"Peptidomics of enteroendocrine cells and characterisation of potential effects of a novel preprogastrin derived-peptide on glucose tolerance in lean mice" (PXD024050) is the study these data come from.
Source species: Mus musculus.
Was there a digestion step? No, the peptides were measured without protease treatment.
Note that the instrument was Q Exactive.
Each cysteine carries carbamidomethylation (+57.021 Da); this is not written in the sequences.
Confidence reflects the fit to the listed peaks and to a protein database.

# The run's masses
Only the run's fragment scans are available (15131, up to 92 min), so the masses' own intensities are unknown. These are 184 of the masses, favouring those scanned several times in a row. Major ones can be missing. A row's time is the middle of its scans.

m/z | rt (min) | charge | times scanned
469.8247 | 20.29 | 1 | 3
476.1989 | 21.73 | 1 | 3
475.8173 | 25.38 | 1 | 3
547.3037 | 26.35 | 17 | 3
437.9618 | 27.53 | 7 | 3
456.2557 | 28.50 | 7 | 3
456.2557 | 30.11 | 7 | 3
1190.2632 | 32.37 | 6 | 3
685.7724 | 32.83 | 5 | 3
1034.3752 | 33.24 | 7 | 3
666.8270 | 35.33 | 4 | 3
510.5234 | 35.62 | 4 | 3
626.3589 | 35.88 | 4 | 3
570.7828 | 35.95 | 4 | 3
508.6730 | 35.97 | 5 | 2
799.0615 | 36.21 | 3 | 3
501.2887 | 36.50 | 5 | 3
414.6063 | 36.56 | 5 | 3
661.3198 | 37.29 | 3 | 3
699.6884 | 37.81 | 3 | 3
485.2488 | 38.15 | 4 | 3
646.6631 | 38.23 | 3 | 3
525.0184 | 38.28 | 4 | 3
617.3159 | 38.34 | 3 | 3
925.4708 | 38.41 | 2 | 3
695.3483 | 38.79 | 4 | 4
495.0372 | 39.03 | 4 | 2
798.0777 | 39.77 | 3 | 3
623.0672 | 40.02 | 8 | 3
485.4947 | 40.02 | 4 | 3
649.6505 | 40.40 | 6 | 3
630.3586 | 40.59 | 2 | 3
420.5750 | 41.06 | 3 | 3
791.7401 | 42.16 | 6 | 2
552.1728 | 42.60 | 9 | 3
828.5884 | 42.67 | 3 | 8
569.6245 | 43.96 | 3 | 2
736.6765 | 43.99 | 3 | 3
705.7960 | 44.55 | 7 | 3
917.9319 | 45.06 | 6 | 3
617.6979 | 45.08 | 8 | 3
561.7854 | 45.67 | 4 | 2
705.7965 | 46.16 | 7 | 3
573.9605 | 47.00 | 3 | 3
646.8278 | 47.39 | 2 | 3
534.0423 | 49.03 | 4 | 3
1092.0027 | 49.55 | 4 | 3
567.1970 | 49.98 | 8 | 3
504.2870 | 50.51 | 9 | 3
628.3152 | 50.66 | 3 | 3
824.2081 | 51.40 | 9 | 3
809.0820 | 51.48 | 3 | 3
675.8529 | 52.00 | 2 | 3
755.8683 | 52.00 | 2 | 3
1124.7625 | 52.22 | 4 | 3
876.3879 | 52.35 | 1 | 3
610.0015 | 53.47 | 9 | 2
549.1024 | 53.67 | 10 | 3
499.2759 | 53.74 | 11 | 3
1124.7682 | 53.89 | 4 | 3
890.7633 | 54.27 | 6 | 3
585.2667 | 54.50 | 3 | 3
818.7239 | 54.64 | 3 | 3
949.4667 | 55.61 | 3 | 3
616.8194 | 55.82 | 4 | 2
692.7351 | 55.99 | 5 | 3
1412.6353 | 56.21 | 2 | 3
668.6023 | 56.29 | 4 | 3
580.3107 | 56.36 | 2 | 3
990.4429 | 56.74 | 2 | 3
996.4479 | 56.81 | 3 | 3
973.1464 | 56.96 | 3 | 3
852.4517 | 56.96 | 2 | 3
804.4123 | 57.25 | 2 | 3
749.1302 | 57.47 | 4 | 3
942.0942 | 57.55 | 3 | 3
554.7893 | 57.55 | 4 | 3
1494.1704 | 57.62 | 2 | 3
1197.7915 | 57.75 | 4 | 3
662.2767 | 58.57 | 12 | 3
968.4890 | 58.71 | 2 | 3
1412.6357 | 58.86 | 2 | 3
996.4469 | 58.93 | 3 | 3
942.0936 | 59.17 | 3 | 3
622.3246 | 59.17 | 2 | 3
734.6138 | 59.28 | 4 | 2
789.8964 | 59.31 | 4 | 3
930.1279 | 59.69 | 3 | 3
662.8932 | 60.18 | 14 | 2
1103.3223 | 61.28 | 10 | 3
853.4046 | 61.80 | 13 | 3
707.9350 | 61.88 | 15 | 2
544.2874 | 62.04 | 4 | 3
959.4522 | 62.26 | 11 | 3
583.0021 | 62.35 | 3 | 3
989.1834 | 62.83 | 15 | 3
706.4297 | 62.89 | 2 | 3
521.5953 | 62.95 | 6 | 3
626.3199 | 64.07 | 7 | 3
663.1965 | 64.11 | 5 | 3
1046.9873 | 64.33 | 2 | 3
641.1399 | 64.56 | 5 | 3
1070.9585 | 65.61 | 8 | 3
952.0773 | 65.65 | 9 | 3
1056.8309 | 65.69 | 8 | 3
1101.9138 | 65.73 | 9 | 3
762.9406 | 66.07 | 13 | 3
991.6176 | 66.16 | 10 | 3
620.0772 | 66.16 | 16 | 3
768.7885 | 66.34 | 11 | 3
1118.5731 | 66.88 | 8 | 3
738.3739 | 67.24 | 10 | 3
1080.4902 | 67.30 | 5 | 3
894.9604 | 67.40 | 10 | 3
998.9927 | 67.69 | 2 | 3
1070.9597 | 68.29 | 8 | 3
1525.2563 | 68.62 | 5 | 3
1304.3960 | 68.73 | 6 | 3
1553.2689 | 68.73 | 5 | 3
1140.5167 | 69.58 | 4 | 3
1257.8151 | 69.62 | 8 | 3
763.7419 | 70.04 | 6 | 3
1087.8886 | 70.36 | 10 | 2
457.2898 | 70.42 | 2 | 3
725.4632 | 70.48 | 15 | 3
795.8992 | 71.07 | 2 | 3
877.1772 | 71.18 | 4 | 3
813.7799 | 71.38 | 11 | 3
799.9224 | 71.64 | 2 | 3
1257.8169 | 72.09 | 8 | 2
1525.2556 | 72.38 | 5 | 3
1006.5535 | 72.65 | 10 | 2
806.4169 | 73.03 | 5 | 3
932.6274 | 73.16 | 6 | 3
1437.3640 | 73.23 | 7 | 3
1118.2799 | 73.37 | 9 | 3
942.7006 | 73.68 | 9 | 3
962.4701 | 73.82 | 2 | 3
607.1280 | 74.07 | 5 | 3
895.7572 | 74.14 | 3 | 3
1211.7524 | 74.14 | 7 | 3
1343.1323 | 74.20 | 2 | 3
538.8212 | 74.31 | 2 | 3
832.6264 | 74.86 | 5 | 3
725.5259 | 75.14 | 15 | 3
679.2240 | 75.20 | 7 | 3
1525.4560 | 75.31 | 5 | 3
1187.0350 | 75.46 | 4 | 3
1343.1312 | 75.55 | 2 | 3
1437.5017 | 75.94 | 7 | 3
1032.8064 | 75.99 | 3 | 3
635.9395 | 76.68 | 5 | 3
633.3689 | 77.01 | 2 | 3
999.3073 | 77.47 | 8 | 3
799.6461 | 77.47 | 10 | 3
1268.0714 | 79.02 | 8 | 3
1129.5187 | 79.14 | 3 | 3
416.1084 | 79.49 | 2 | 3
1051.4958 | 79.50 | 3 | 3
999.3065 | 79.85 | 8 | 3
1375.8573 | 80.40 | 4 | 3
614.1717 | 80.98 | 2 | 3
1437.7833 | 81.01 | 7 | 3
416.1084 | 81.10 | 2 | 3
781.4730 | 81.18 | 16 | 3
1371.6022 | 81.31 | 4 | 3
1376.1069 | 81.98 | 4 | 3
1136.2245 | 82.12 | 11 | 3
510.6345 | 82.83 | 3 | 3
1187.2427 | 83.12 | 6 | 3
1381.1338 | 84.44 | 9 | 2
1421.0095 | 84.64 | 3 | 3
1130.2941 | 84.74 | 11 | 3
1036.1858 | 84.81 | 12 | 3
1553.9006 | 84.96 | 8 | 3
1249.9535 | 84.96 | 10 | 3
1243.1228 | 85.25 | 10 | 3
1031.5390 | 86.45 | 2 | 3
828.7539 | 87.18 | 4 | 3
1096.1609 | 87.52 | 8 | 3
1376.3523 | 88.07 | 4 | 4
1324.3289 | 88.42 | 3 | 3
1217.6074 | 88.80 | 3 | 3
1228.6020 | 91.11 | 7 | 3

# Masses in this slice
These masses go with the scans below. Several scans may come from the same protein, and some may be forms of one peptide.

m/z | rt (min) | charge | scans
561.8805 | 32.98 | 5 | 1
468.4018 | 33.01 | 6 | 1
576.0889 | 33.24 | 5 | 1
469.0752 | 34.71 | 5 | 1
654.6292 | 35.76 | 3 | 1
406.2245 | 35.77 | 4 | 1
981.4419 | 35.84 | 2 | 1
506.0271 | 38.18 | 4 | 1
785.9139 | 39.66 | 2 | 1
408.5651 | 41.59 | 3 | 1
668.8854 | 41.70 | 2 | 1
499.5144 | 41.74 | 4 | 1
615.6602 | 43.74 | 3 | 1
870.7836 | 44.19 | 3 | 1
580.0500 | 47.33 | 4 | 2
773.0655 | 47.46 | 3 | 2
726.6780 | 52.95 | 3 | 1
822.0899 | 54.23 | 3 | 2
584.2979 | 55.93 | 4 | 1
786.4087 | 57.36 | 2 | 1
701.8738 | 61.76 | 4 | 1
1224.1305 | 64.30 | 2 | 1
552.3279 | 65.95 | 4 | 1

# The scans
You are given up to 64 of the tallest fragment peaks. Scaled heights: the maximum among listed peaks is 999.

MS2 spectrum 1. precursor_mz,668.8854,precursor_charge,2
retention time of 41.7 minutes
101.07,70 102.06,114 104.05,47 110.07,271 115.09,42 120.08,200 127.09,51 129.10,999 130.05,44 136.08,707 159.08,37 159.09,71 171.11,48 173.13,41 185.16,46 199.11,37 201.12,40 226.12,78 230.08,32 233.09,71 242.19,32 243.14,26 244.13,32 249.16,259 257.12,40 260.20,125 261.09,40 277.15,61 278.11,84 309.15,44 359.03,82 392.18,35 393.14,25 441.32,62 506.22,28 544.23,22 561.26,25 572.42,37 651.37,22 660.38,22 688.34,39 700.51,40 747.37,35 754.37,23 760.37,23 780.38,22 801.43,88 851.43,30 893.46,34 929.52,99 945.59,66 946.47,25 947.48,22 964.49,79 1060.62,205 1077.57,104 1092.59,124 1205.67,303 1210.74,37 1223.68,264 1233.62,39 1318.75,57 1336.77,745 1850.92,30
Best match: LYDNMKKALKL
Match confidence: 99%
Lower-ranked matches: none in contention
Source protein: Anterior gradient protein 2 homolog (Agr2, O88312)
Explained peaks: y2 260.20, y6 700.51, y8 945.59, y9 1060.62, y10 1223.68, b2 277.15, b3 392.18, b4 506.22, b7 893.46, b8 964.49, b9 1077.57, b10 1205.67, y2-H2O 242.19, a2 249.16, prec 1336.77, internal YDN 393.14, internal KKAL 441.32, imm. M 104.05, imm. Y 136.08

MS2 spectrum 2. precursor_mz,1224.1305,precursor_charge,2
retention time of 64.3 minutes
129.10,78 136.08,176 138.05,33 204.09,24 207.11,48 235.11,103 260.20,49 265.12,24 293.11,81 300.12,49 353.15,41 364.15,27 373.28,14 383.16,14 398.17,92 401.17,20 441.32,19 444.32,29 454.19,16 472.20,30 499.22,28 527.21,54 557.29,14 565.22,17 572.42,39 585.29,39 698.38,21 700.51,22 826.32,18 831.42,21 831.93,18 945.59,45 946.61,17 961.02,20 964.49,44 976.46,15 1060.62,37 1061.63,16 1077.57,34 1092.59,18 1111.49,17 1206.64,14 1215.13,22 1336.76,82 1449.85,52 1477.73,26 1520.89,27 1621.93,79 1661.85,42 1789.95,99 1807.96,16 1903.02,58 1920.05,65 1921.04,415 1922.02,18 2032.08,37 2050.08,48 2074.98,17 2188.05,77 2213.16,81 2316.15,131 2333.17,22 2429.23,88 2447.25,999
Compared with scan 1, this peptide measures about 1110.49 Da heavier. The peaks in common include that scan's y2, y6, y8 and y9. Shifted by that mass: scan 1's b8 to 2074.98 (b18 here), b9 to 2188.05 (b19 here), b10 to 2316.15 (b20 here).
Best match: YAYEPSDTALLYDNMKKALKL
Match confidence: 99%
Lower-ranked matches: none in contention
Source protein: Anterior gradient protein 2 homolog (Agr2, O88312)
Explained peaks: y2 260.20, y3 373.28, y4 444.32, y5 572.42, y6 700.51, y8 945.59, y9 1060.62, y11 1336.76, y12 1449.85, y13 1520.89, y14 1621.93, y17 1921.04, y17^2 961.02, y18 2050.08, y19 2213.16, b2 235.11, b3 398.17, b4 527.21, b7 826.32, b10 1111.49, b18 2074.98, b19 2188.05, b20 2316.15, y10-NH3 1206.64, y17-H2O 1903.02, y18-H2O 2032.08, a2 207.11, a4 499.22, prec-H2O^2 1215.13, prec 2447.25, internal YE-CO 265.12, internal YE 293.11, internal PSD 300.12, internal AYE 364.15, internal PSDT 401.17, internal KKAL 441.32, internal PSDTA 472.20, internal PSDTAL 585.29, imm. Y 136.08

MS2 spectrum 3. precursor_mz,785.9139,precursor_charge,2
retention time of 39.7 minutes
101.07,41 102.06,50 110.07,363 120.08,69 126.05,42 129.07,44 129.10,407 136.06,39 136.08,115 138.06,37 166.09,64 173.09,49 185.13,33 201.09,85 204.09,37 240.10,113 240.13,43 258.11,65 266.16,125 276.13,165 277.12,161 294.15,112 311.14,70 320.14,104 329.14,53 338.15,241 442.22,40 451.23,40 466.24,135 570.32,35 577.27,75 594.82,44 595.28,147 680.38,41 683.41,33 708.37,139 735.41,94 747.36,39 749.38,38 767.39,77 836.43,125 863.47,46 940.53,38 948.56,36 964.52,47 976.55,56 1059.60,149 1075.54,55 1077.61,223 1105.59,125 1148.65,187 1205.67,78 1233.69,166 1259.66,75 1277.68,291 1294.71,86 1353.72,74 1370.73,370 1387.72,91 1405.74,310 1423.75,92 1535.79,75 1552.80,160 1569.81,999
Best match: AEHKEIQKLAEQF
Match confidence: 99%
Lower-ranked matches: none in contention
Source protein: Anterior gradient protein 2 homolog (Agr2, O88312)
Explained peaks: y1 166.09, y2 294.15, y6 735.41, y7 863.47, y8 976.55, y9 1105.59, y10 1233.69, y11 1370.73, b2 201.09, b3 338.15, b4 466.24, b5 595.28, b6 708.37, b7 836.43, b8 964.52, b9 1077.61, b10 1148.65, b11 1277.68, b12 1405.74, y2-H2O 276.13, y2-NH3 277.12, y11-NH3 1353.72, b3-H2O 320.14, b5-H2O 577.27, b9-H2O 1059.60, b11-H2O 1259.66, b12-H2O 1387.72, a2 173.09, a6 680.38, internal LA 185.13, internal EQ-H2O 240.10, internal EQ 258.11, internal HK 266.16, internal AEQ-H2O 311.14, internal AEQ 329.14, imm. E 102.06, imm. H 110.07, imm. F 120.08

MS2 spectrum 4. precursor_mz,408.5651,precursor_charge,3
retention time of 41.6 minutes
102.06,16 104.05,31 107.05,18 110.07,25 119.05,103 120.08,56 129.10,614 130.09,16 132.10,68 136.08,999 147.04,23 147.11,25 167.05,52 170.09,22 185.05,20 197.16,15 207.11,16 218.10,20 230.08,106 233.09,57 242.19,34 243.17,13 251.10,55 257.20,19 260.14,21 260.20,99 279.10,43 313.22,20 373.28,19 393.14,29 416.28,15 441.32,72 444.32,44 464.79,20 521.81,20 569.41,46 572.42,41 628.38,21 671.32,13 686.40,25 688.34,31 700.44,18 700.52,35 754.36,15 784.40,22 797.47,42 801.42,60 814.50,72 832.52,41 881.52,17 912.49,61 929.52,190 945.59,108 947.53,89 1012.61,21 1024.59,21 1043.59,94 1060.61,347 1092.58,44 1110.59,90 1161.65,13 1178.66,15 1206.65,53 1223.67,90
Relative to scan 1, the neutral mass is about 113.08 Da lighter. Shared peaks include scan 1's y2, y8 and y9. Shifted by that mass: scan 1's b3 to 279.10 (b2 here), b4 to 393.14 (b3 here), b10 to 1092.58 (b9 here).
Best match: YDNMKKALKL
Match confidence: 99%
Lower-ranked matches: none in contention
Source protein: Anterior gradient protein 2 homolog (Agr2, O88312)
Explained peaks: y1 132.10, y2 260.20, y3 373.28, y4 444.32, y7^2 416.28, y8 945.59, y9 1060.61, b2 279.10, b3 393.14, b9 1092.58, y2-H2O 242.19, y2-NH3 243.17, y8-NH3^2 464.79, y9-NH3 1043.59, y9-H2O^2 521.81, a2 251.10, prec 1223.67, internal DN 230.08, internal KK 257.20, internal MK 260.14, internal KAL 313.22, internal KKAL 441.32, imm. M 104.05, imm. Y 136.08

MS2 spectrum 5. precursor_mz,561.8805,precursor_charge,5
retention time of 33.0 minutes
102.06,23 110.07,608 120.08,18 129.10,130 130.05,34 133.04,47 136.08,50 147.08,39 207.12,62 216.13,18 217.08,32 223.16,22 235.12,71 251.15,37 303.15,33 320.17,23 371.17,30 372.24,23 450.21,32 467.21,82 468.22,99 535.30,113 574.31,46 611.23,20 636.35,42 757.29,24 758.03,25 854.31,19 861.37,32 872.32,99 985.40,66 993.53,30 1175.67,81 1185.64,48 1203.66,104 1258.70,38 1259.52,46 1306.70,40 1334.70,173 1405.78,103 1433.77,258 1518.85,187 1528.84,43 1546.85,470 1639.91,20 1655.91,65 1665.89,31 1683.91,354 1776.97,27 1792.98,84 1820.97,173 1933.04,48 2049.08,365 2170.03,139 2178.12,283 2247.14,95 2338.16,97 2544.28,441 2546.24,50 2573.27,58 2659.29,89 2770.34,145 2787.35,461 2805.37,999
Best match: YRSKTSNRPLMVIHHLDECPHSQ
Match confidence: 99%
Lower-ranked matches: none in contention
Source protein: Anterior gradient protein 2 homolog (Agr2, O88312)
Explained peaks: y1 147.08, y3 371.17, y4 468.22, y6 757.29, y7 872.32, y8 985.40, y10 1259.52, y18 2170.03, b2 320.17, b4 535.30, b5 636.35, b8 993.53, b10 1203.66, b11 1334.70, b12 1433.77, b13 1546.85, b14 1683.91, b15 1820.97, b17 2049.08, b18 2178.12, b19 2338.16, b22 2659.29, y1-NH3 130.05, y2-NH3 217.08, y4-H2O 450.21, y5-NH3 611.23, y7-H2O 854.31, b2-NH3 303.15, b10-H2O 1185.64, b13-H2O 1528.84, b14-H2O 1665.89, a10 1175.67, a11 1306.70, a12 1405.78, a13 1518.85, a14 1655.91, a15 1792.98, prec 2805.37, internal PH-CO 207.12, internal SK 216.13, internal IH-CO 223.16, internal PH 235.12, internal IH 251.15, internal RSK 372.24, imm. E 102.06, imm. H 110.07, imm. C(cam) 133.04, imm. Y 136.08

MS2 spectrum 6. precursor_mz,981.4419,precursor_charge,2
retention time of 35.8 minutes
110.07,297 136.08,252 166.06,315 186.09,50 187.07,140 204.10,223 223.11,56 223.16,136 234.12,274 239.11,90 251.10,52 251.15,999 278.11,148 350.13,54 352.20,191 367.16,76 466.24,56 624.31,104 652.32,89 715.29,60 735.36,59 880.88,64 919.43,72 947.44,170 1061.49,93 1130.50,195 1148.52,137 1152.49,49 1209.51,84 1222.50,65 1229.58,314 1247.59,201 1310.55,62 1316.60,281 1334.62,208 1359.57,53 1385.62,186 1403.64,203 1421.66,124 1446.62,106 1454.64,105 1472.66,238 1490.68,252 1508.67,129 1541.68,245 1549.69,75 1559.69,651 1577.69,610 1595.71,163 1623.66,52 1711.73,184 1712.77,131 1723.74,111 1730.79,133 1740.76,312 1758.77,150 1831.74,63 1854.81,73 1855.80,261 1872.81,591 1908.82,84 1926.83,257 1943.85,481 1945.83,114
Best match: IHTNWTGHGGSVSSSSYNA
Match confidence: 99%
Lower-ranked matches: none in contention
Source protein: 6-phosphogluconate dehydrogenase, decarboxylating (Pgd, Q9DCD0)
Explained peaks: y2 204.10, y3 367.16, y7 715.29, y12 1152.49, y13 1209.51, y14 1310.55, y17 1711.73, b2 251.15, b3 352.20, b4 466.24, b5 652.32, b8 947.44, b10 1061.49, b11 1148.52, b12 1247.59, b12^2 624.31, b13 1334.62, b14 1421.66, b15 1508.67, b16 1595.71, b17 1758.77, b18 1872.81, y2-H2O 186.09, y2-NH3 187.07, y3-NH3 350.13, y18-NH3 1831.74, b6-H2O 735.36, b11-H2O 1130.50, b12-H2O 1229.58, b13-H2O 1316.60, b14-H2O 1403.64, b15-H2O 1490.68, b16-H2O 1577.69, b17-H2O 1740.76, b18-H2O 1854.81, b18-NH3 1855.80, a2 223.16, a17 1730.79, internal SY-CO 223.11, internal HT 239.11, internal SY 251.10, internal YN 278.11, imm. H 110.07, imm. Y 136.08

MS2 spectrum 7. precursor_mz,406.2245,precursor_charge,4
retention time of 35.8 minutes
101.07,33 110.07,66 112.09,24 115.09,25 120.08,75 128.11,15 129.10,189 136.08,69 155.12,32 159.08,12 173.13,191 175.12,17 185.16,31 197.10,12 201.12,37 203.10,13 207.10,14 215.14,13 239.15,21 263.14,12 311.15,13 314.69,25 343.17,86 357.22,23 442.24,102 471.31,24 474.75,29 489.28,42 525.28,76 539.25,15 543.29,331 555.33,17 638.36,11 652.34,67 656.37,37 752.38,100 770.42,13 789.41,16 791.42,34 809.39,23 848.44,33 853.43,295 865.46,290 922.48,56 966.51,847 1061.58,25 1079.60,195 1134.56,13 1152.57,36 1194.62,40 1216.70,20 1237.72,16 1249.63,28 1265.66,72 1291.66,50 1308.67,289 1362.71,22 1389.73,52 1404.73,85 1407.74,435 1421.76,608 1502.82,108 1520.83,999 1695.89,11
Best match: TVRADITGRYSNRL
Match confidence: 99%
Lower-ranked matches: none in contention
Source protein: Anterior gradient protein 2 homolog (Agr2, O88312) (or a close relative)
Explained peaks: y4 489.28, y5 652.34, y7 865.46, y8 966.51, y9 1079.60, y10 1194.62, y11 1265.66, y12 1421.76, y13 1520.83, b2 201.12, b3 357.22, b5 543.29, b6 656.37, y7-NH3 848.44, y8-H2O^2 474.75, y9-H2O 1061.58, y12-NH3 1404.73, y13-H2O 1502.82, b5-H2O 525.28, b5-H2O^2 263.14, b6-H2O 638.36, a2 173.13, internal TG 159.08, internal IT 215.14, internal RAD 343.17, internal VRAD 442.24, imm. R-NH3 112.09, imm. Y 136.08

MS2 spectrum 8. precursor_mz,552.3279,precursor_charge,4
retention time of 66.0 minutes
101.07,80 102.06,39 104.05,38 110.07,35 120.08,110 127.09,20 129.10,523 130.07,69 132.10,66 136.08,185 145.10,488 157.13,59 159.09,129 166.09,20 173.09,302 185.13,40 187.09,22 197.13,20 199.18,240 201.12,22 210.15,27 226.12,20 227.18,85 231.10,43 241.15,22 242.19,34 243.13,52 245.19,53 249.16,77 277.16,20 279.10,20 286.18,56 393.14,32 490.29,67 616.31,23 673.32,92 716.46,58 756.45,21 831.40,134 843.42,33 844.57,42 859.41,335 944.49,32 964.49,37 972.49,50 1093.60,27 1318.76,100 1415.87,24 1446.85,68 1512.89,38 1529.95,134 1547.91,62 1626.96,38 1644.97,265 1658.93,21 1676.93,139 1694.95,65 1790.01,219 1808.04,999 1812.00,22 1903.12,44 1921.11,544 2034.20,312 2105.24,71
Best match: TALLYDNMKKALKLLKTEL
Match confidence: 99%
Lower-ranked matches: none in contention
Source protein: Anterior gradient protein 2 homolog (Agr2, O88312)
Explained peaks: y1 132.10, y4 490.29, y6 716.46, y13 1529.95, y14 1644.97, y15 1808.04, y16 1921.11, y17 2034.20, y18 2105.24, b2 173.09, b3 286.18, y2-H2O 243.13, y14-H2O 1626.96, y16-H2O 1903.12, a2 145.10, internal AL-CO 157.13, internal AL 185.13, internal LL-CO 199.18, internal LL 227.18, internal TE 231.10, internal LK 242.19, internal LY-CO 249.16, internal LY 277.16, internal YD 279.10, internal YDN 393.14, imm. E 102.06, imm. M 104.05, imm. Y 136.08

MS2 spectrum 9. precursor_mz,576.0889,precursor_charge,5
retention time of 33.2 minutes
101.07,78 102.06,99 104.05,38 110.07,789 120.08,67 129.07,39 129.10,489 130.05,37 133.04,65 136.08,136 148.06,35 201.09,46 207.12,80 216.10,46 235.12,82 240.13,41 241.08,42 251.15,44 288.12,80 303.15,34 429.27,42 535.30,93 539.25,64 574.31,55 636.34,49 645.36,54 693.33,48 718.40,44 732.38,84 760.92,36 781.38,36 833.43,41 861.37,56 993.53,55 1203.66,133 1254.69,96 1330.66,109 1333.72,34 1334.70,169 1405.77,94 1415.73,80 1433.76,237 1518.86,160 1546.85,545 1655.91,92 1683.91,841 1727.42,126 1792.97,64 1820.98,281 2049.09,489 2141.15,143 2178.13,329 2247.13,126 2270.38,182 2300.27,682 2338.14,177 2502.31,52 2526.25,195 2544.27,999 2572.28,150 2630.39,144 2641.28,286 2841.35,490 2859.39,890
Against scan 5, this peptide measures about 71.04 Da heavier. Recurring here: scan 5's b11, b12, b13, b14, b15, b17, b18 and b19. Moved by the same mass: that scan's y4 to 539.25 (y5 here).
Best match: YRSKTSNRPLMVIHHLDECPHSQA
Match confidence: 99%
Lower-ranked matches: none in contention
Source protein: Anterior gradient protein 2 homolog (Agr2, O88312)
Explained peaks: y5 539.25, y20^3 781.38, b4 535.30, b5 636.34, b8 993.53, b10 1203.66, b11 1334.70, b12 1433.76, b13 1546.85, b14 1683.91, b15 1820.98, b16^3 645.36, b17 2049.09, b18 2178.13, b19 2338.14, b21 2572.28, y2-NH3 201.09, y3-NH3 288.12, b2-NH3 303.15, b22-H2O 2641.28, a12 1405.77, a13 1518.86, a14 1655.91, a15 1792.97, a21 2544.27, internal PH-CO 207.12, internal SQ 216.10, internal PH 235.12, internal IH 251.15, imm. Q 101.07, imm. E 102.06, imm. M 104.05, imm. H 110.07, imm. C(cam) 133.04, imm. Y 136.08

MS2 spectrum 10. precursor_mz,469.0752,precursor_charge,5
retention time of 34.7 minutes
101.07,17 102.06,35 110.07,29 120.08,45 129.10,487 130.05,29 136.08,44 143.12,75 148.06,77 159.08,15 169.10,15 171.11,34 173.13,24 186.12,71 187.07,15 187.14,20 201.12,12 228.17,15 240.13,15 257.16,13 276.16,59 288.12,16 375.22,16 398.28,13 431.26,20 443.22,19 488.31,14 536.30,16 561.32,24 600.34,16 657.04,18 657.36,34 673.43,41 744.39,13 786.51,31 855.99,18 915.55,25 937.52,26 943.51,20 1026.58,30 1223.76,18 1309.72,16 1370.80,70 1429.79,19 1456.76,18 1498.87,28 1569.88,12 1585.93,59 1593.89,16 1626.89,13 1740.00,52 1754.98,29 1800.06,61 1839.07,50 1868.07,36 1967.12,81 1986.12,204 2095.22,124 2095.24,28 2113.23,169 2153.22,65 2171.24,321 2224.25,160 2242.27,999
Best match: VAGKGETLSKAQKQELGKLVKE
Match confidence: 99%
Lower-ranked matches: none in contention
Source protein: RIKEN cDNA 5430402E10 gene (5430402E10Rik, Q9D3N5)
Explained peaks: y1 148.06, y2 276.16, y3 375.22, y4 488.31, y6 673.43, y7 786.51, y8 915.55, y12 1370.80, y14 1585.93, y16 1800.06, y18 1986.12, y20 2171.24, y21 2242.27, b2 171.11, b19 1967.12, y1-H2O 130.05, y9-NH3 1026.58, y20-H2O 2153.22, y21-H2O 2224.25, a2 143.12, internal GE-CO 159.08, internal LS-CO 173.13, internal GK 186.12, internal GE 187.07, internal LS 201.12, internal VK 228.17, internal QK 257.16, internal GET 288.12, internal GKLV 398.28, imm. Q 101.07, imm. E 102.06

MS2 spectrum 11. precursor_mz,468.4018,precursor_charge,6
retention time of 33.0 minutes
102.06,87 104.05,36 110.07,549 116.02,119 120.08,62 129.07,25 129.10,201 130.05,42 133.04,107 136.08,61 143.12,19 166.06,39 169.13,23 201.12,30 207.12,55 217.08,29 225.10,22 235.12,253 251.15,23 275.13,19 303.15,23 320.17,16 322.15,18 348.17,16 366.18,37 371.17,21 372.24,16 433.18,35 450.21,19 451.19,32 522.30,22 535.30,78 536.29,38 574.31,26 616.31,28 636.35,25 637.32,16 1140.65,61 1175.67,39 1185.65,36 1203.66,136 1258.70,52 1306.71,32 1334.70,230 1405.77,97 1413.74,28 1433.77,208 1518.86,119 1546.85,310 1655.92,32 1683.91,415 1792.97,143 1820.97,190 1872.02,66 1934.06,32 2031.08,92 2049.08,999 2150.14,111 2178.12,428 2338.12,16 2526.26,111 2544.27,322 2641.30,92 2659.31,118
Same neutral mass as scan 5, in a different charge state and at about the same time. Shared peaks include scan 5's b12, b13, b14, b15, b17, b18, b22 and y3.
Best match: YRSKTSNRPLMVIHHLDECPHSQ
Match confidence: 99%
Lower-ranked matches: none in contention
Source protein: Anterior gradient protein 2 homolog (Agr2, O88312)
Explained peaks: y3 371.17, b2 320.17, b4 535.30, b5 636.35, b10 1203.66, b11 1334.70, b12 1433.77, b13 1546.85, b14 1683.91, b15 1820.97, b16 1934.06, b17 2049.08, b18 2178.12, b22 2659.31, y1-H2O 129.07, y1-NH3 130.05, y2-NH3 217.08, y4-H2O 450.21, y4-NH3 451.19, b2-NH3 303.15, b10-H2O 1185.65, b17-H2O 2031.08, b22-H2O 2641.30, a10 1175.67, a11 1306.71, a12 1405.77, a13 1518.86, a14 1655.92, a15 1792.97, a18 2150.14, internal PH-CO 207.12, internal HS 225.10, internal PH 235.12, internal IH 251.15, internal HH 275.13, internal PHS 322.15, internal HLD 366.18, internal RSK 372.24, imm. E 102.06, imm. M 104.05, imm. H 110.07, imm. C(cam) 133.04, imm. Y 136.08

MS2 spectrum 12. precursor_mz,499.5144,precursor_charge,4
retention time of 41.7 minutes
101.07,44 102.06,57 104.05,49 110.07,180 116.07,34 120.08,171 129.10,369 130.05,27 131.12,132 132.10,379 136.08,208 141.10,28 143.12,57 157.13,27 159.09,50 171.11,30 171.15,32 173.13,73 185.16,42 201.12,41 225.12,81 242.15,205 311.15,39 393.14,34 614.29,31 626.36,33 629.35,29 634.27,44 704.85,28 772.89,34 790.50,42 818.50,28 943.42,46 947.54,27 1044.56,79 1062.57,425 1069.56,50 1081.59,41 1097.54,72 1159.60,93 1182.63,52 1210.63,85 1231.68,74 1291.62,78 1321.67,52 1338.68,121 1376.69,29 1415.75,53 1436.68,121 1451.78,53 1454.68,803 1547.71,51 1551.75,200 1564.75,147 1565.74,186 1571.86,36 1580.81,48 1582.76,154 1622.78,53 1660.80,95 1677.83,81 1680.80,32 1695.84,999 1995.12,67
Best match: LQYNDPKRVSHIEDPAL
Match confidence: 90%
Lower-ranked matches: none in contention
Source protein: NADH dehydrogenase [ubiquinone] 1 beta subcomplex subunit 4 (Ndufb4, Q9CQC7)
Explained peaks: y1 132.10, b2 242.15, b5 634.27, b11 1338.68, b12 1451.78, b13 1580.81, b14 1695.84, b2-NH3 225.12, b11-NH3 1321.67, b14-H2O 1677.83, internal YND 393.14, imm. Q 101.07, imm. E 102.06, imm. H 110.07, imm. Y 136.08

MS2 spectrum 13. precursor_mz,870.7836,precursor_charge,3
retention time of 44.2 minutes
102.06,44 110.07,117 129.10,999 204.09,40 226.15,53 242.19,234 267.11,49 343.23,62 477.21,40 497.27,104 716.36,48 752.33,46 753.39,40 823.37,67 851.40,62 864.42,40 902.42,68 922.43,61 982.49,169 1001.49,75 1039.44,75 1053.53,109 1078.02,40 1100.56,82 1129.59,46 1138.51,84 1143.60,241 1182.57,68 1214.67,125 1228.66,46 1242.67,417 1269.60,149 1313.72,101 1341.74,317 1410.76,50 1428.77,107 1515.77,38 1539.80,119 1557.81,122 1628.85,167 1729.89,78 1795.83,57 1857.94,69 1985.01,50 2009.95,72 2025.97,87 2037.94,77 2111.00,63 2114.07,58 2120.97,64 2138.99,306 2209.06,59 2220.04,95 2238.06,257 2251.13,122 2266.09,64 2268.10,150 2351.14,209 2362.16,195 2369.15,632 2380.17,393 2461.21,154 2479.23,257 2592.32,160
Best match: IKTIETRDGEVVSEATQQQHEVL
Match confidence: 99%
Lower-ranked matches: none in contention
Source protein: Desmin (Des, P31001)
Explained peaks: y4 497.27, y6 753.39, y8 982.49, y9 1053.53, y10 1182.57, y11 1269.60, y18 2025.97, y19^2 1078.02, y20 2268.10, y21 2369.15, b2 242.19, b3 343.23, b10 1143.60, b11 1242.67, b12 1341.74, b13 1428.77, b14 1557.81, b15 1628.85, b16 1729.89, b17 1857.94, b19 2114.07, b20 2251.13, b21 2380.17, b22 2479.23, y7-NH3 864.42, y21-H2O 2351.14, b13-H2O 1410.76, b14-H2O 1539.80, b21-H2O 2362.16, b22-H2O 2461.21, a11 1214.67, internal HE 267.11, imm. E 102.06, imm. H 110.07

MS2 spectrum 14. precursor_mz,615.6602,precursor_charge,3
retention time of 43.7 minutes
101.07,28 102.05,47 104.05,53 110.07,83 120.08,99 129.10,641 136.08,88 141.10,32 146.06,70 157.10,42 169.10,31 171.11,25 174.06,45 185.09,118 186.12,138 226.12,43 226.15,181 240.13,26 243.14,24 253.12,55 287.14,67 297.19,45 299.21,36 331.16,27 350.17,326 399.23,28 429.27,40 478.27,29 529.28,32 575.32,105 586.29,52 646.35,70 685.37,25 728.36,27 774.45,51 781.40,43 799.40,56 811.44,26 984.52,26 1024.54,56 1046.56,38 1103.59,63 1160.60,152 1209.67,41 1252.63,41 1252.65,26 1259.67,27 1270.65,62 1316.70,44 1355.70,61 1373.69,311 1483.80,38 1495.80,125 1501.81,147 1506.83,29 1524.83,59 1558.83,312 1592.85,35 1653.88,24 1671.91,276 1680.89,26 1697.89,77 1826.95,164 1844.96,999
Best match: [Acetyl]-MLGKGGVGGGGGTKAPKPSF
Match confidence: 99%
Lower-ranked matches: none in contention
Source protein: Myotubularin-related protein 12 (Mtmr12, Q80TA6)
Explained peaks: y2 253.12, y3 350.17, y4 478.27, y5 575.32, y6 646.35, y7 774.45, y11 1046.56, y12 1103.59, y13 1160.60, y14 1259.67, y15 1316.70, y16 1373.69, y17 1501.81, y18 1558.83, y19 1671.91, b1 174.06, b2 287.14, b5 529.28, b6 586.29, b7 685.37, b9 799.40, b15 1270.65, b17 1495.80, b18 1592.85, y16-H2O 1355.70, y17-H2O 1483.80, y19-H2O 1653.88, b9-H2O 781.40, b15-H2O 1252.65, a1 146.06, prec 1844.96, internal GV-CO 129.10, internal AP-CO 141.10, internal GV 157.10, internal AP 169.10, internal LG 171.11, internal PS 185.09, internal GK 186.12, internal PK 226.15, internal KAP 297.19, internal LGK 299.21, imm. M 104.05, imm. F 120.08

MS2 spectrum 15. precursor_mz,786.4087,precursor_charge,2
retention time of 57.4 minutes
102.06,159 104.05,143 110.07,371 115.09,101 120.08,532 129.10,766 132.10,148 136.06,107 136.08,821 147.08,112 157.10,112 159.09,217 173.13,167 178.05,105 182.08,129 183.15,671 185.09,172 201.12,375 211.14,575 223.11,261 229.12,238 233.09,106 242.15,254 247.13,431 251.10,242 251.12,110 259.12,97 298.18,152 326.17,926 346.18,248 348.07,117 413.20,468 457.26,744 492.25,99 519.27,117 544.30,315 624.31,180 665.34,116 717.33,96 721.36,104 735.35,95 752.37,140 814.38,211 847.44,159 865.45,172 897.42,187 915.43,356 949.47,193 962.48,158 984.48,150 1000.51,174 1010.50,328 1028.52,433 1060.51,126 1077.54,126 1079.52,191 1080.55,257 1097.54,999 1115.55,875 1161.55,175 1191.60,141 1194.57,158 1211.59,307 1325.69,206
Best match: YSIQGQHTISPLDL
Match confidence: 99%
Lower-ranked matches: none in contention
Source protein: Poly(rC)-binding protein 1 (Pcbp1, P60335)
Explained peaks: y1 132.10, y2 247.13, y4 457.26, y5 544.30, b2 251.10, b4 492.25, b7 814.38, b8 915.43, b9 1028.52, b10 1115.55, b12 1325.69, y2-H2O 229.12, y11-NH3 1191.60, b2-H2O 233.09, b3-H2O 346.18, b8-H2O 897.42, b9-H2O 1010.50, b10-H2O 1097.54, a2 223.11, internal SP-CO 157.10, internal SI-CO 173.13, internal PL-CO 183.15, internal SP 185.09, internal SI 201.12, internal PL 211.14, internal IQ 242.15, internal ISP 298.18, internal PLD 326.17, internal SPLD 413.20, imm. H 110.07, imm. Y 136.08

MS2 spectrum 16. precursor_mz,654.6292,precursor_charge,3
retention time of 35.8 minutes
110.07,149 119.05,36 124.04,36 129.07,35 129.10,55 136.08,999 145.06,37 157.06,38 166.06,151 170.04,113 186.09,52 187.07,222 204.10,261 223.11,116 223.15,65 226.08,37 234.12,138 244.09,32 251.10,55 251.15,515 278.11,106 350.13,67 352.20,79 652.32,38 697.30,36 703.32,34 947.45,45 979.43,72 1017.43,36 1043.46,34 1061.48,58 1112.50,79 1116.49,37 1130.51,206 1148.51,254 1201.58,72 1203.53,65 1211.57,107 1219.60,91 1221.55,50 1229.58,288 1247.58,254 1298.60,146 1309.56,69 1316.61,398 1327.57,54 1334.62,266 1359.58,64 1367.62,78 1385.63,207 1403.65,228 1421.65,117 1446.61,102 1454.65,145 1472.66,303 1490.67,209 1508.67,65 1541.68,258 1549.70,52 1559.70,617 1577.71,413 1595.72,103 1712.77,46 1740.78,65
Same neutral mass as scan 6, at another charge and at about the same time. Recurring here: scan 6's b10, b11, b12, b13, b14, b15, b16 and y2.
Best match: IHTNWTGHGGSVSSSSYNA
Match confidence: 99%
Lower-ranked matches: none in contention
Source protein: 6-phosphogluconate dehydrogenase, decarboxylating (Pgd, Q9DCD0)
Explained peaks: y2 204.10, b2 251.15, b3 352.20, b5 652.32, b8 947.45, b10 1061.48, b11 1148.51, b12 1247.58, b13 1334.62, b14 1421.65, b15 1508.67, b16 1595.72, y2-H2O 186.09, y2-NH3 187.07, y3-NH3 350.13, b11-H2O 1130.51, b12-H2O 1229.58, b13-H2O 1316.61, b14-H2O 1403.65, b15-H2O 1490.67, b16-H2O 1577.71, b17-H2O 1740.78, a2 223.15, a12 1219.60, internal GS 145.06, internal SY-CO 223.11, internal SY 251.10, internal YN 278.11, imm. H 110.07, imm. Y 136.08

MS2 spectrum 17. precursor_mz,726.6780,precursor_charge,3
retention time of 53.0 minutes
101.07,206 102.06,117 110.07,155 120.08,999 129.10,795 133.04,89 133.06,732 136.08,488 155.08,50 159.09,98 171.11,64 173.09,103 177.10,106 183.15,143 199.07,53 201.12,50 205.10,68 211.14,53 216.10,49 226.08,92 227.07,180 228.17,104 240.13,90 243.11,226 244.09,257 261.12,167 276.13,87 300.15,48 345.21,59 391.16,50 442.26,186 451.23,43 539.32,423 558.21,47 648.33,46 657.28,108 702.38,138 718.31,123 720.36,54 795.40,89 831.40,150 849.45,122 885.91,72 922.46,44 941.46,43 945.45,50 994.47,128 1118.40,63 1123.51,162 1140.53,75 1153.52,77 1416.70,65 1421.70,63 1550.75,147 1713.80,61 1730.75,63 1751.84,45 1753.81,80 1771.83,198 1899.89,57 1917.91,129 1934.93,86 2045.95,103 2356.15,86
Best match: VKTNCDLYEKLGEYGFQN
Match confidence: 98%
Lower-ranked matches: none in contention
Source protein: Albumin (Alb, P07724)
Explained peaks: y1 133.06, y2 261.12, b2 228.17, b6 718.31, b7 831.40, b8 994.47, b9 1123.51, b12 1421.70, b13 1550.75, b14 1713.80, b16 1917.91, b17 2045.95, y2-H2O 243.11, y2-NH3 244.09, y3-NH3 391.16, b2-NH3 211.14, b15-NH3 1753.81, b16-H2O 1899.89, internal LG 171.11, internal GF-CO 177.10, internal GF 205.10, internal TN 216.10, internal FQ 276.13, internal LGE 300.15, imm. Q 101.07, imm. E 102.06, imm. F 120.08, imm. C(cam) 133.04, imm. Y 136.08

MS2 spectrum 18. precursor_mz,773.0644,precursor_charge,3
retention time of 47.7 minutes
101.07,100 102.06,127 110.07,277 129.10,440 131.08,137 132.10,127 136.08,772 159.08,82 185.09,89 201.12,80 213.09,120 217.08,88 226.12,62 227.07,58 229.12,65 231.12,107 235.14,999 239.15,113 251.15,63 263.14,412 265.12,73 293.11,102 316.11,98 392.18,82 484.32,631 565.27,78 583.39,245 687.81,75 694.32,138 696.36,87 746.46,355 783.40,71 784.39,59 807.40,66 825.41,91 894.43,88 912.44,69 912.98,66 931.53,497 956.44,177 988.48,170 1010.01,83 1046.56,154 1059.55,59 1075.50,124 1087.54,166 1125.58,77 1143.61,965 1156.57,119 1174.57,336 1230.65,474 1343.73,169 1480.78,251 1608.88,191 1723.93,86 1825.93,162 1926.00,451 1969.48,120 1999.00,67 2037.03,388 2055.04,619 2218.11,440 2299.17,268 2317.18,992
Best match: VYETTDKHLSPDGQYVPRIV
Match confidence: 99%
Lower-ranked matches: none in contention
Source protein: Anterior gradient protein 2 homolog (Agr2, O88312)
Explained peaks: y4 484.32, y5 583.39, y6 746.46, y8 931.53, y9 1046.56, y10 1143.61, y11 1230.65, y12 1343.73, y13 1480.78, y14 1608.88, y16^2 912.98, y17 1926.00, y18 2055.04, y19 2218.11, b2 263.14, b3 392.18, b9 1087.54, b10 1174.57, y18-H2O 2037.03, b8-H2O 956.44, b10-H2O 1156.57, a2 235.14, a9 1059.55, prec 2317.18, internal SP 185.09, internal LS 201.12, internal PD 213.09, internal TD 217.08, internal HL 251.15, internal YE-CO 265.12, internal YE 293.11, imm. Q 101.07, imm. E 102.06, imm. H 110.07, imm. Y 136.08

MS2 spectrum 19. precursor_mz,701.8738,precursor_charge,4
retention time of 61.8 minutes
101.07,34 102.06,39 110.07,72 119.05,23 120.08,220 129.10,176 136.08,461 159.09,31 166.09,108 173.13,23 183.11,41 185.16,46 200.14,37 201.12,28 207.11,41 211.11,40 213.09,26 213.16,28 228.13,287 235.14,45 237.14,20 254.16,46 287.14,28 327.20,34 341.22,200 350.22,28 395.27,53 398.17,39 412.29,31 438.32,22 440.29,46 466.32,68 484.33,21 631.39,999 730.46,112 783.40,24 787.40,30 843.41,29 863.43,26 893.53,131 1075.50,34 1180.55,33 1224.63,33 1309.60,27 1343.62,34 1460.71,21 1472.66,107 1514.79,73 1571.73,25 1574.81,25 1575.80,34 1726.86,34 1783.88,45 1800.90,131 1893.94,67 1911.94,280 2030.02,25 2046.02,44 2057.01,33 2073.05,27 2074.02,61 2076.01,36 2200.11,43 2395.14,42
Best match: LNLVYETTDKHLSPDGQYVPRIVF
Match confidence: 90%
Lower-ranked matches: none in contention
Source protein: Anterior gradient protein 2 homolog (Agr2, O88312)
Explained peaks: y1 166.09, y5 631.39, y6 730.46, y7 893.53, b2 228.13, b3 341.22, b4 440.29, b13 1514.79, b15 1726.86, b16 1783.88, b17 1911.94, b2-NH3 211.11, b17-H2O 1893.94, b18-H2O 2057.01, a2 200.14, a4 412.29, internal LS-CO 173.13, internal LS-H2O 183.11, internal LV-CO 185.16, internal LS 201.12, internal PD 213.09, internal LV 213.16, internal PR 254.16, internal NLV 327.20, internal PDGQ 398.17, internal VPRI 466.32, imm. Q 101.07, imm. E 102.06, imm. H 110.07, imm. F 120.08, imm. Y 136.08

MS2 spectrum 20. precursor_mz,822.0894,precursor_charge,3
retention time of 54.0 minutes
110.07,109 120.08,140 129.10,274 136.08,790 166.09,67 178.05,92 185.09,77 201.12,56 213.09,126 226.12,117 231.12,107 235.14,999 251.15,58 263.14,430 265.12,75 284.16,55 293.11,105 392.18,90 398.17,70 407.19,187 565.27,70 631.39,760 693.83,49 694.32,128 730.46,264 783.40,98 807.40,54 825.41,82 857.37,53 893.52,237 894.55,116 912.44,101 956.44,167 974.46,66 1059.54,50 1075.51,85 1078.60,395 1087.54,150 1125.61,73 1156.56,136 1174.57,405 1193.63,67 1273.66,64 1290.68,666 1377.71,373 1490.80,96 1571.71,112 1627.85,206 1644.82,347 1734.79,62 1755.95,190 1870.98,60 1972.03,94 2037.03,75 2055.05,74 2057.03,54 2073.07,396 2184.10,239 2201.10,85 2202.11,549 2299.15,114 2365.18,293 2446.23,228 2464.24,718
Against scan 18, this peptide measures about 147.07 Da heavier. The peaks in common include that scan's b2, b3, b9 and b10. Moved by the same mass: that scan's y4 to 631.39 (y5 here), y5 to 730.46 (y6 here), y6 to 893.52 (y7 here), y8 to 1078.60 (y9 here), y9 to 1193.63 (y10 here).
Best match: VYETTDKHLSPDGQYVPRIVF
Match confidence: 99%
Lower-ranked matches: none in contention
Source protein: Anterior gradient protein 2 homolog (Agr2, O88312)
Explained peaks: y1 166.09, y5 631.39, y6 730.46, y7 893.52, y9 1078.60, y10 1193.63, y11 1290.68, y12 1377.71, y13 1490.80, y14 1627.85, y15 1755.95, y16 1870.98, y17 1972.03, y18 2073.07, y19 2202.11, y20 2365.18, b2 263.14, b3 392.18, b8 974.46, b9 1087.54, b10 1174.57, b12^2 693.83, b15 1734.79, b20 2299.15, y11-NH3 1273.66, y18-H2O 2055.05, y19-H2O 2184.10, b8-H2O 956.44, b10-H2O 1156.56, a2 235.14, a9 1059.54, prec 2464.24, internal SP 185.09, internal LS 201.12, internal PD 213.09, internal HL 251.15, internal YE-CO 265.12, internal YE 293.11, internal PDGQ 398.17, imm. H 110.07, imm. F 120.08, imm. Y 136.08

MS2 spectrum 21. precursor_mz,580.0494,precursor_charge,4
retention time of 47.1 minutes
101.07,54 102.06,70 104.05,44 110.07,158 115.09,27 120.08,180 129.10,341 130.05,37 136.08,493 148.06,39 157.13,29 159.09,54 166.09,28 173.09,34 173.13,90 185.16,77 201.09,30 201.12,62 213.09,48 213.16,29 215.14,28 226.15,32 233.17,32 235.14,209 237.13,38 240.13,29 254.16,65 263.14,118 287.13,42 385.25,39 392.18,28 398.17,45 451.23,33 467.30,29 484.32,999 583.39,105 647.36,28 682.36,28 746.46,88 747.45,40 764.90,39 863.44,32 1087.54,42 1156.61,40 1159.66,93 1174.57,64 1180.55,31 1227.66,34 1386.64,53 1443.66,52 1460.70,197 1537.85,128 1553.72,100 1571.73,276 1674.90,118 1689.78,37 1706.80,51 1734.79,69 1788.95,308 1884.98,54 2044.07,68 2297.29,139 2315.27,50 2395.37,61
The same neutral mass as scan 18, at another charge. Recurring here: that scan's b2, b3, b9, b10, y4, y5 and y6.
Best match: VYETTDKHLSPDGQYVPRIV
Match confidence: 90%
Lower-ranked matches: none in contention
Source protein: Anterior gradient protein 2 homolog (Agr2, O88312)
Explained peaks: y4 484.32, y5 583.39, y6 746.46, b2 263.14, b3 392.18, b9 1087.54, b10 1174.57, b12 1386.64, b13 1443.66, b14 1571.73, b15 1734.79, y2-H2O 213.16, y4-NH3 467.30, b14-H2O 1553.72, a2 235.14, a15 1706.80, internal LS-CO 173.13, internal LS 201.12, internal PD 213.09, internal PR 254.16, internal PDGQ 398.17, imm. Q 101.07, imm. E 102.06, imm. H 110.07, imm. Y 136.08

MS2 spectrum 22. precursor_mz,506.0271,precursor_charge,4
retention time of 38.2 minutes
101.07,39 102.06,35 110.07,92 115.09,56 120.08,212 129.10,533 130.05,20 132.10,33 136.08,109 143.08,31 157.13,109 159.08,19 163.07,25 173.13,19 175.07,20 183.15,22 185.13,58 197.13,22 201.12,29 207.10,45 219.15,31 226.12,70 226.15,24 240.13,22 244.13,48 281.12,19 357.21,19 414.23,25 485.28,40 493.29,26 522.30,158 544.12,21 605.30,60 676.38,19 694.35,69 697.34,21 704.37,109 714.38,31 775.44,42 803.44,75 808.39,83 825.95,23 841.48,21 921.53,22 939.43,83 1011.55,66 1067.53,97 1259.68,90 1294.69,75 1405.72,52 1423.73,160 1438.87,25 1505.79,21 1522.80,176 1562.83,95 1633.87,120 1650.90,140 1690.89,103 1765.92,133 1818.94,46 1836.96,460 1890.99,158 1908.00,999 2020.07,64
Best match: IAADKVEKVKMNGDLRAY
Match confidence: 99%
Lower-ranked matches: none in contention
Source protein: RIKEN cDNA 5430402E10 gene (5430402E10Rik, Q9D3N5)
Explained peaks: y4 522.30, y6 694.35, y7 808.39, y8 939.43, y9 1067.53, y11 1294.69, y12 1423.73, y13 1522.80, y14 1650.90, y14^2 825.95, y15 1765.92, y16 1836.96, y17 1908.00, b2 185.13, y12-H2O 1405.72, y13-NH3 1505.79, y14-NH3 1633.87, y16-H2O 1818.94, y17-NH3 1890.99, a2 157.13, internal AA-CO 115.09, internal AA 143.08, internal DK 244.13, internal KVE 357.21, internal ADKV 414.23, imm. E 102.06, imm. Y 136.08

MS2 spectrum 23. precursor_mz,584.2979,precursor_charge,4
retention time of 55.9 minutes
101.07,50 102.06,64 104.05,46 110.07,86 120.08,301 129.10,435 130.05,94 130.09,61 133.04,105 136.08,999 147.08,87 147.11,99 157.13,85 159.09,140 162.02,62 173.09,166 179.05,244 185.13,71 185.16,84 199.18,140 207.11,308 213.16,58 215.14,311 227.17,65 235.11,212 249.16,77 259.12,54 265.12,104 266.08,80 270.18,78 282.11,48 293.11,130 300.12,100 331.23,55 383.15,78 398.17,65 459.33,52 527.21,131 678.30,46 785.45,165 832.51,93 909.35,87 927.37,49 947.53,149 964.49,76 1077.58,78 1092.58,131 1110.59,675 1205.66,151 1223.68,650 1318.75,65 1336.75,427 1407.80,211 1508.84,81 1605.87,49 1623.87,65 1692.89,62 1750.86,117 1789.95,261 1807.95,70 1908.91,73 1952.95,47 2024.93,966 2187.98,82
Compared with scan 2, the neutral mass is about 113.08 Da lighter. The peaks in common include scan 2's b2, b3 and b4. Shifted by that mass: that scan's y2 to 147.11 (y1 here), y4 to 331.23 (y3 here), y5 to 459.33 (y4 here), y8 to 832.51 (y7 here), y9 to 947.53 (y8 here).
Best match: YAYEPSDTALLYDNMKKALK
Match confidence: 99%
Lower-ranked matches: none in contention
Source protein: Anterior gradient protein 2 homolog (Agr2, O88312)
Explained peaks: y1 147.11, y3 331.23, y4 459.33, y7 832.51, y8 947.53, y9 1110.59, y10 1223.68, y11 1336.75, y12 1407.80, y13 1508.84, y14 1623.87, y16 1807.95, b2 235.11, b3 398.17, b4 527.21, b8 927.37, y1-H2O 129.10, y1-NH3 130.09, y9-H2O 1092.58, y10-H2O 1205.66, y11-H2O 1318.75, y14-H2O 1605.87, y15-H2O 1692.89, y16-H2O 1789.95, b8-H2O 909.35, a2 207.11, internal AL-CO 157.13, internal TA 173.09, internal AL 185.13, internal LL-CO 199.18, internal LL 227.17, internal YE-CO 265.12, internal PSD-H2O 282.11, internal YE 293.11, internal PSD 300.12, imm. E 102.06, imm. M 104.05, imm. Y 136.08

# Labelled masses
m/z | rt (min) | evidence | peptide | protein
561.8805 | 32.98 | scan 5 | YRSKTSNRPLMVIHHLDECPHSQ | Agr2
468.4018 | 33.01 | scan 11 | YRSKTSNRPLMVIHHLDECPHSQ | Agr2
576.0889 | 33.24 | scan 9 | YRSKTSNRPLMVIHHLDECPHSQA | Agr2
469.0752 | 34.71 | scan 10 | VAGKGETLSKAQKQELGKLVKE | RIKEN cDNA 5430402E10 gene (Q9D3N5)
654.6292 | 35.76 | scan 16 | IHTNWTGHGGSVSSSSYNA | Pgd
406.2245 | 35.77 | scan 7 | TVRADITGRYSNRL | Agr2 (or a close relative)
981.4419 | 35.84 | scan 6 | IHTNWTGHGGSVSSSSYNA | Pgd
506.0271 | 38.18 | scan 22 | IAADKVEKVKMNGDLRAY | RIKEN cDNA 5430402E10 gene (Q9D3N5)
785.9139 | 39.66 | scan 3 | AEHKEIQKLAEQF | Agr2
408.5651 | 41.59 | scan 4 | YDNMKKALKL | Agr2
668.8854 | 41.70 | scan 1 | LYDNMKKALKL | Agr2
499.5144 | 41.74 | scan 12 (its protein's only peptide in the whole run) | LQYNDPKRVSHIEDPAL | Ndufb4 (rests on one peptide)
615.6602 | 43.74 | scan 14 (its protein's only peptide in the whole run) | [Acetyl]-MLGKGGVGGGGGTKAPKPSF | Mtmr12 (rests on one peptide)
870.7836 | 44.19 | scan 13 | IKTIETRDGEVVSEATQQQHEVL | Des
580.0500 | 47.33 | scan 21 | VYETTDKHLSPDGQYVPRIV | Agr2
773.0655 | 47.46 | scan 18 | VYETTDKHLSPDGQYVPRIV | Agr2
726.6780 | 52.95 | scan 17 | VKTNCDLYEKLGEYGFQN | Alb
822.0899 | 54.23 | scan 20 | VYETTDKHLSPDGQYVPRIVF | Agr2
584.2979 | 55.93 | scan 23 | YAYEPSDTALLYDNMKKALK | Agr2
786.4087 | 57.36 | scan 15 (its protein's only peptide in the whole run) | YSIQGQHTISPLDL | Pcbp1 (rests on one peptide)
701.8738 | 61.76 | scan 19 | LNLVYETTDKHLSPDGQYVPRIVF | Agr2
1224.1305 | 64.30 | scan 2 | YAYEPSDTALLYDNMKKALKL | Agr2
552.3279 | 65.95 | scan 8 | TALLYDNMKKALKLLKTEL | Agr2

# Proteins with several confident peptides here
- Scans 1, 2, 3, 4, 5, 7, 8, 9, 11, 18, 19, 20, 21 and 23: 12 peptides of Anterior gradient protein 2 homolog (Agr2, O88312). These scans cover residues 63-86, 92-104, 107-130 and 136-175 of its 175 residues. 1 of the peptides could also come from a close relative.
- Scans 10 and 22: 2 peptides of RIKEN cDNA 5430402E10 gene (5430402E10Rik, Q9D3N5). These scans cover residues 37-54 and 133-154 of its 173 residues.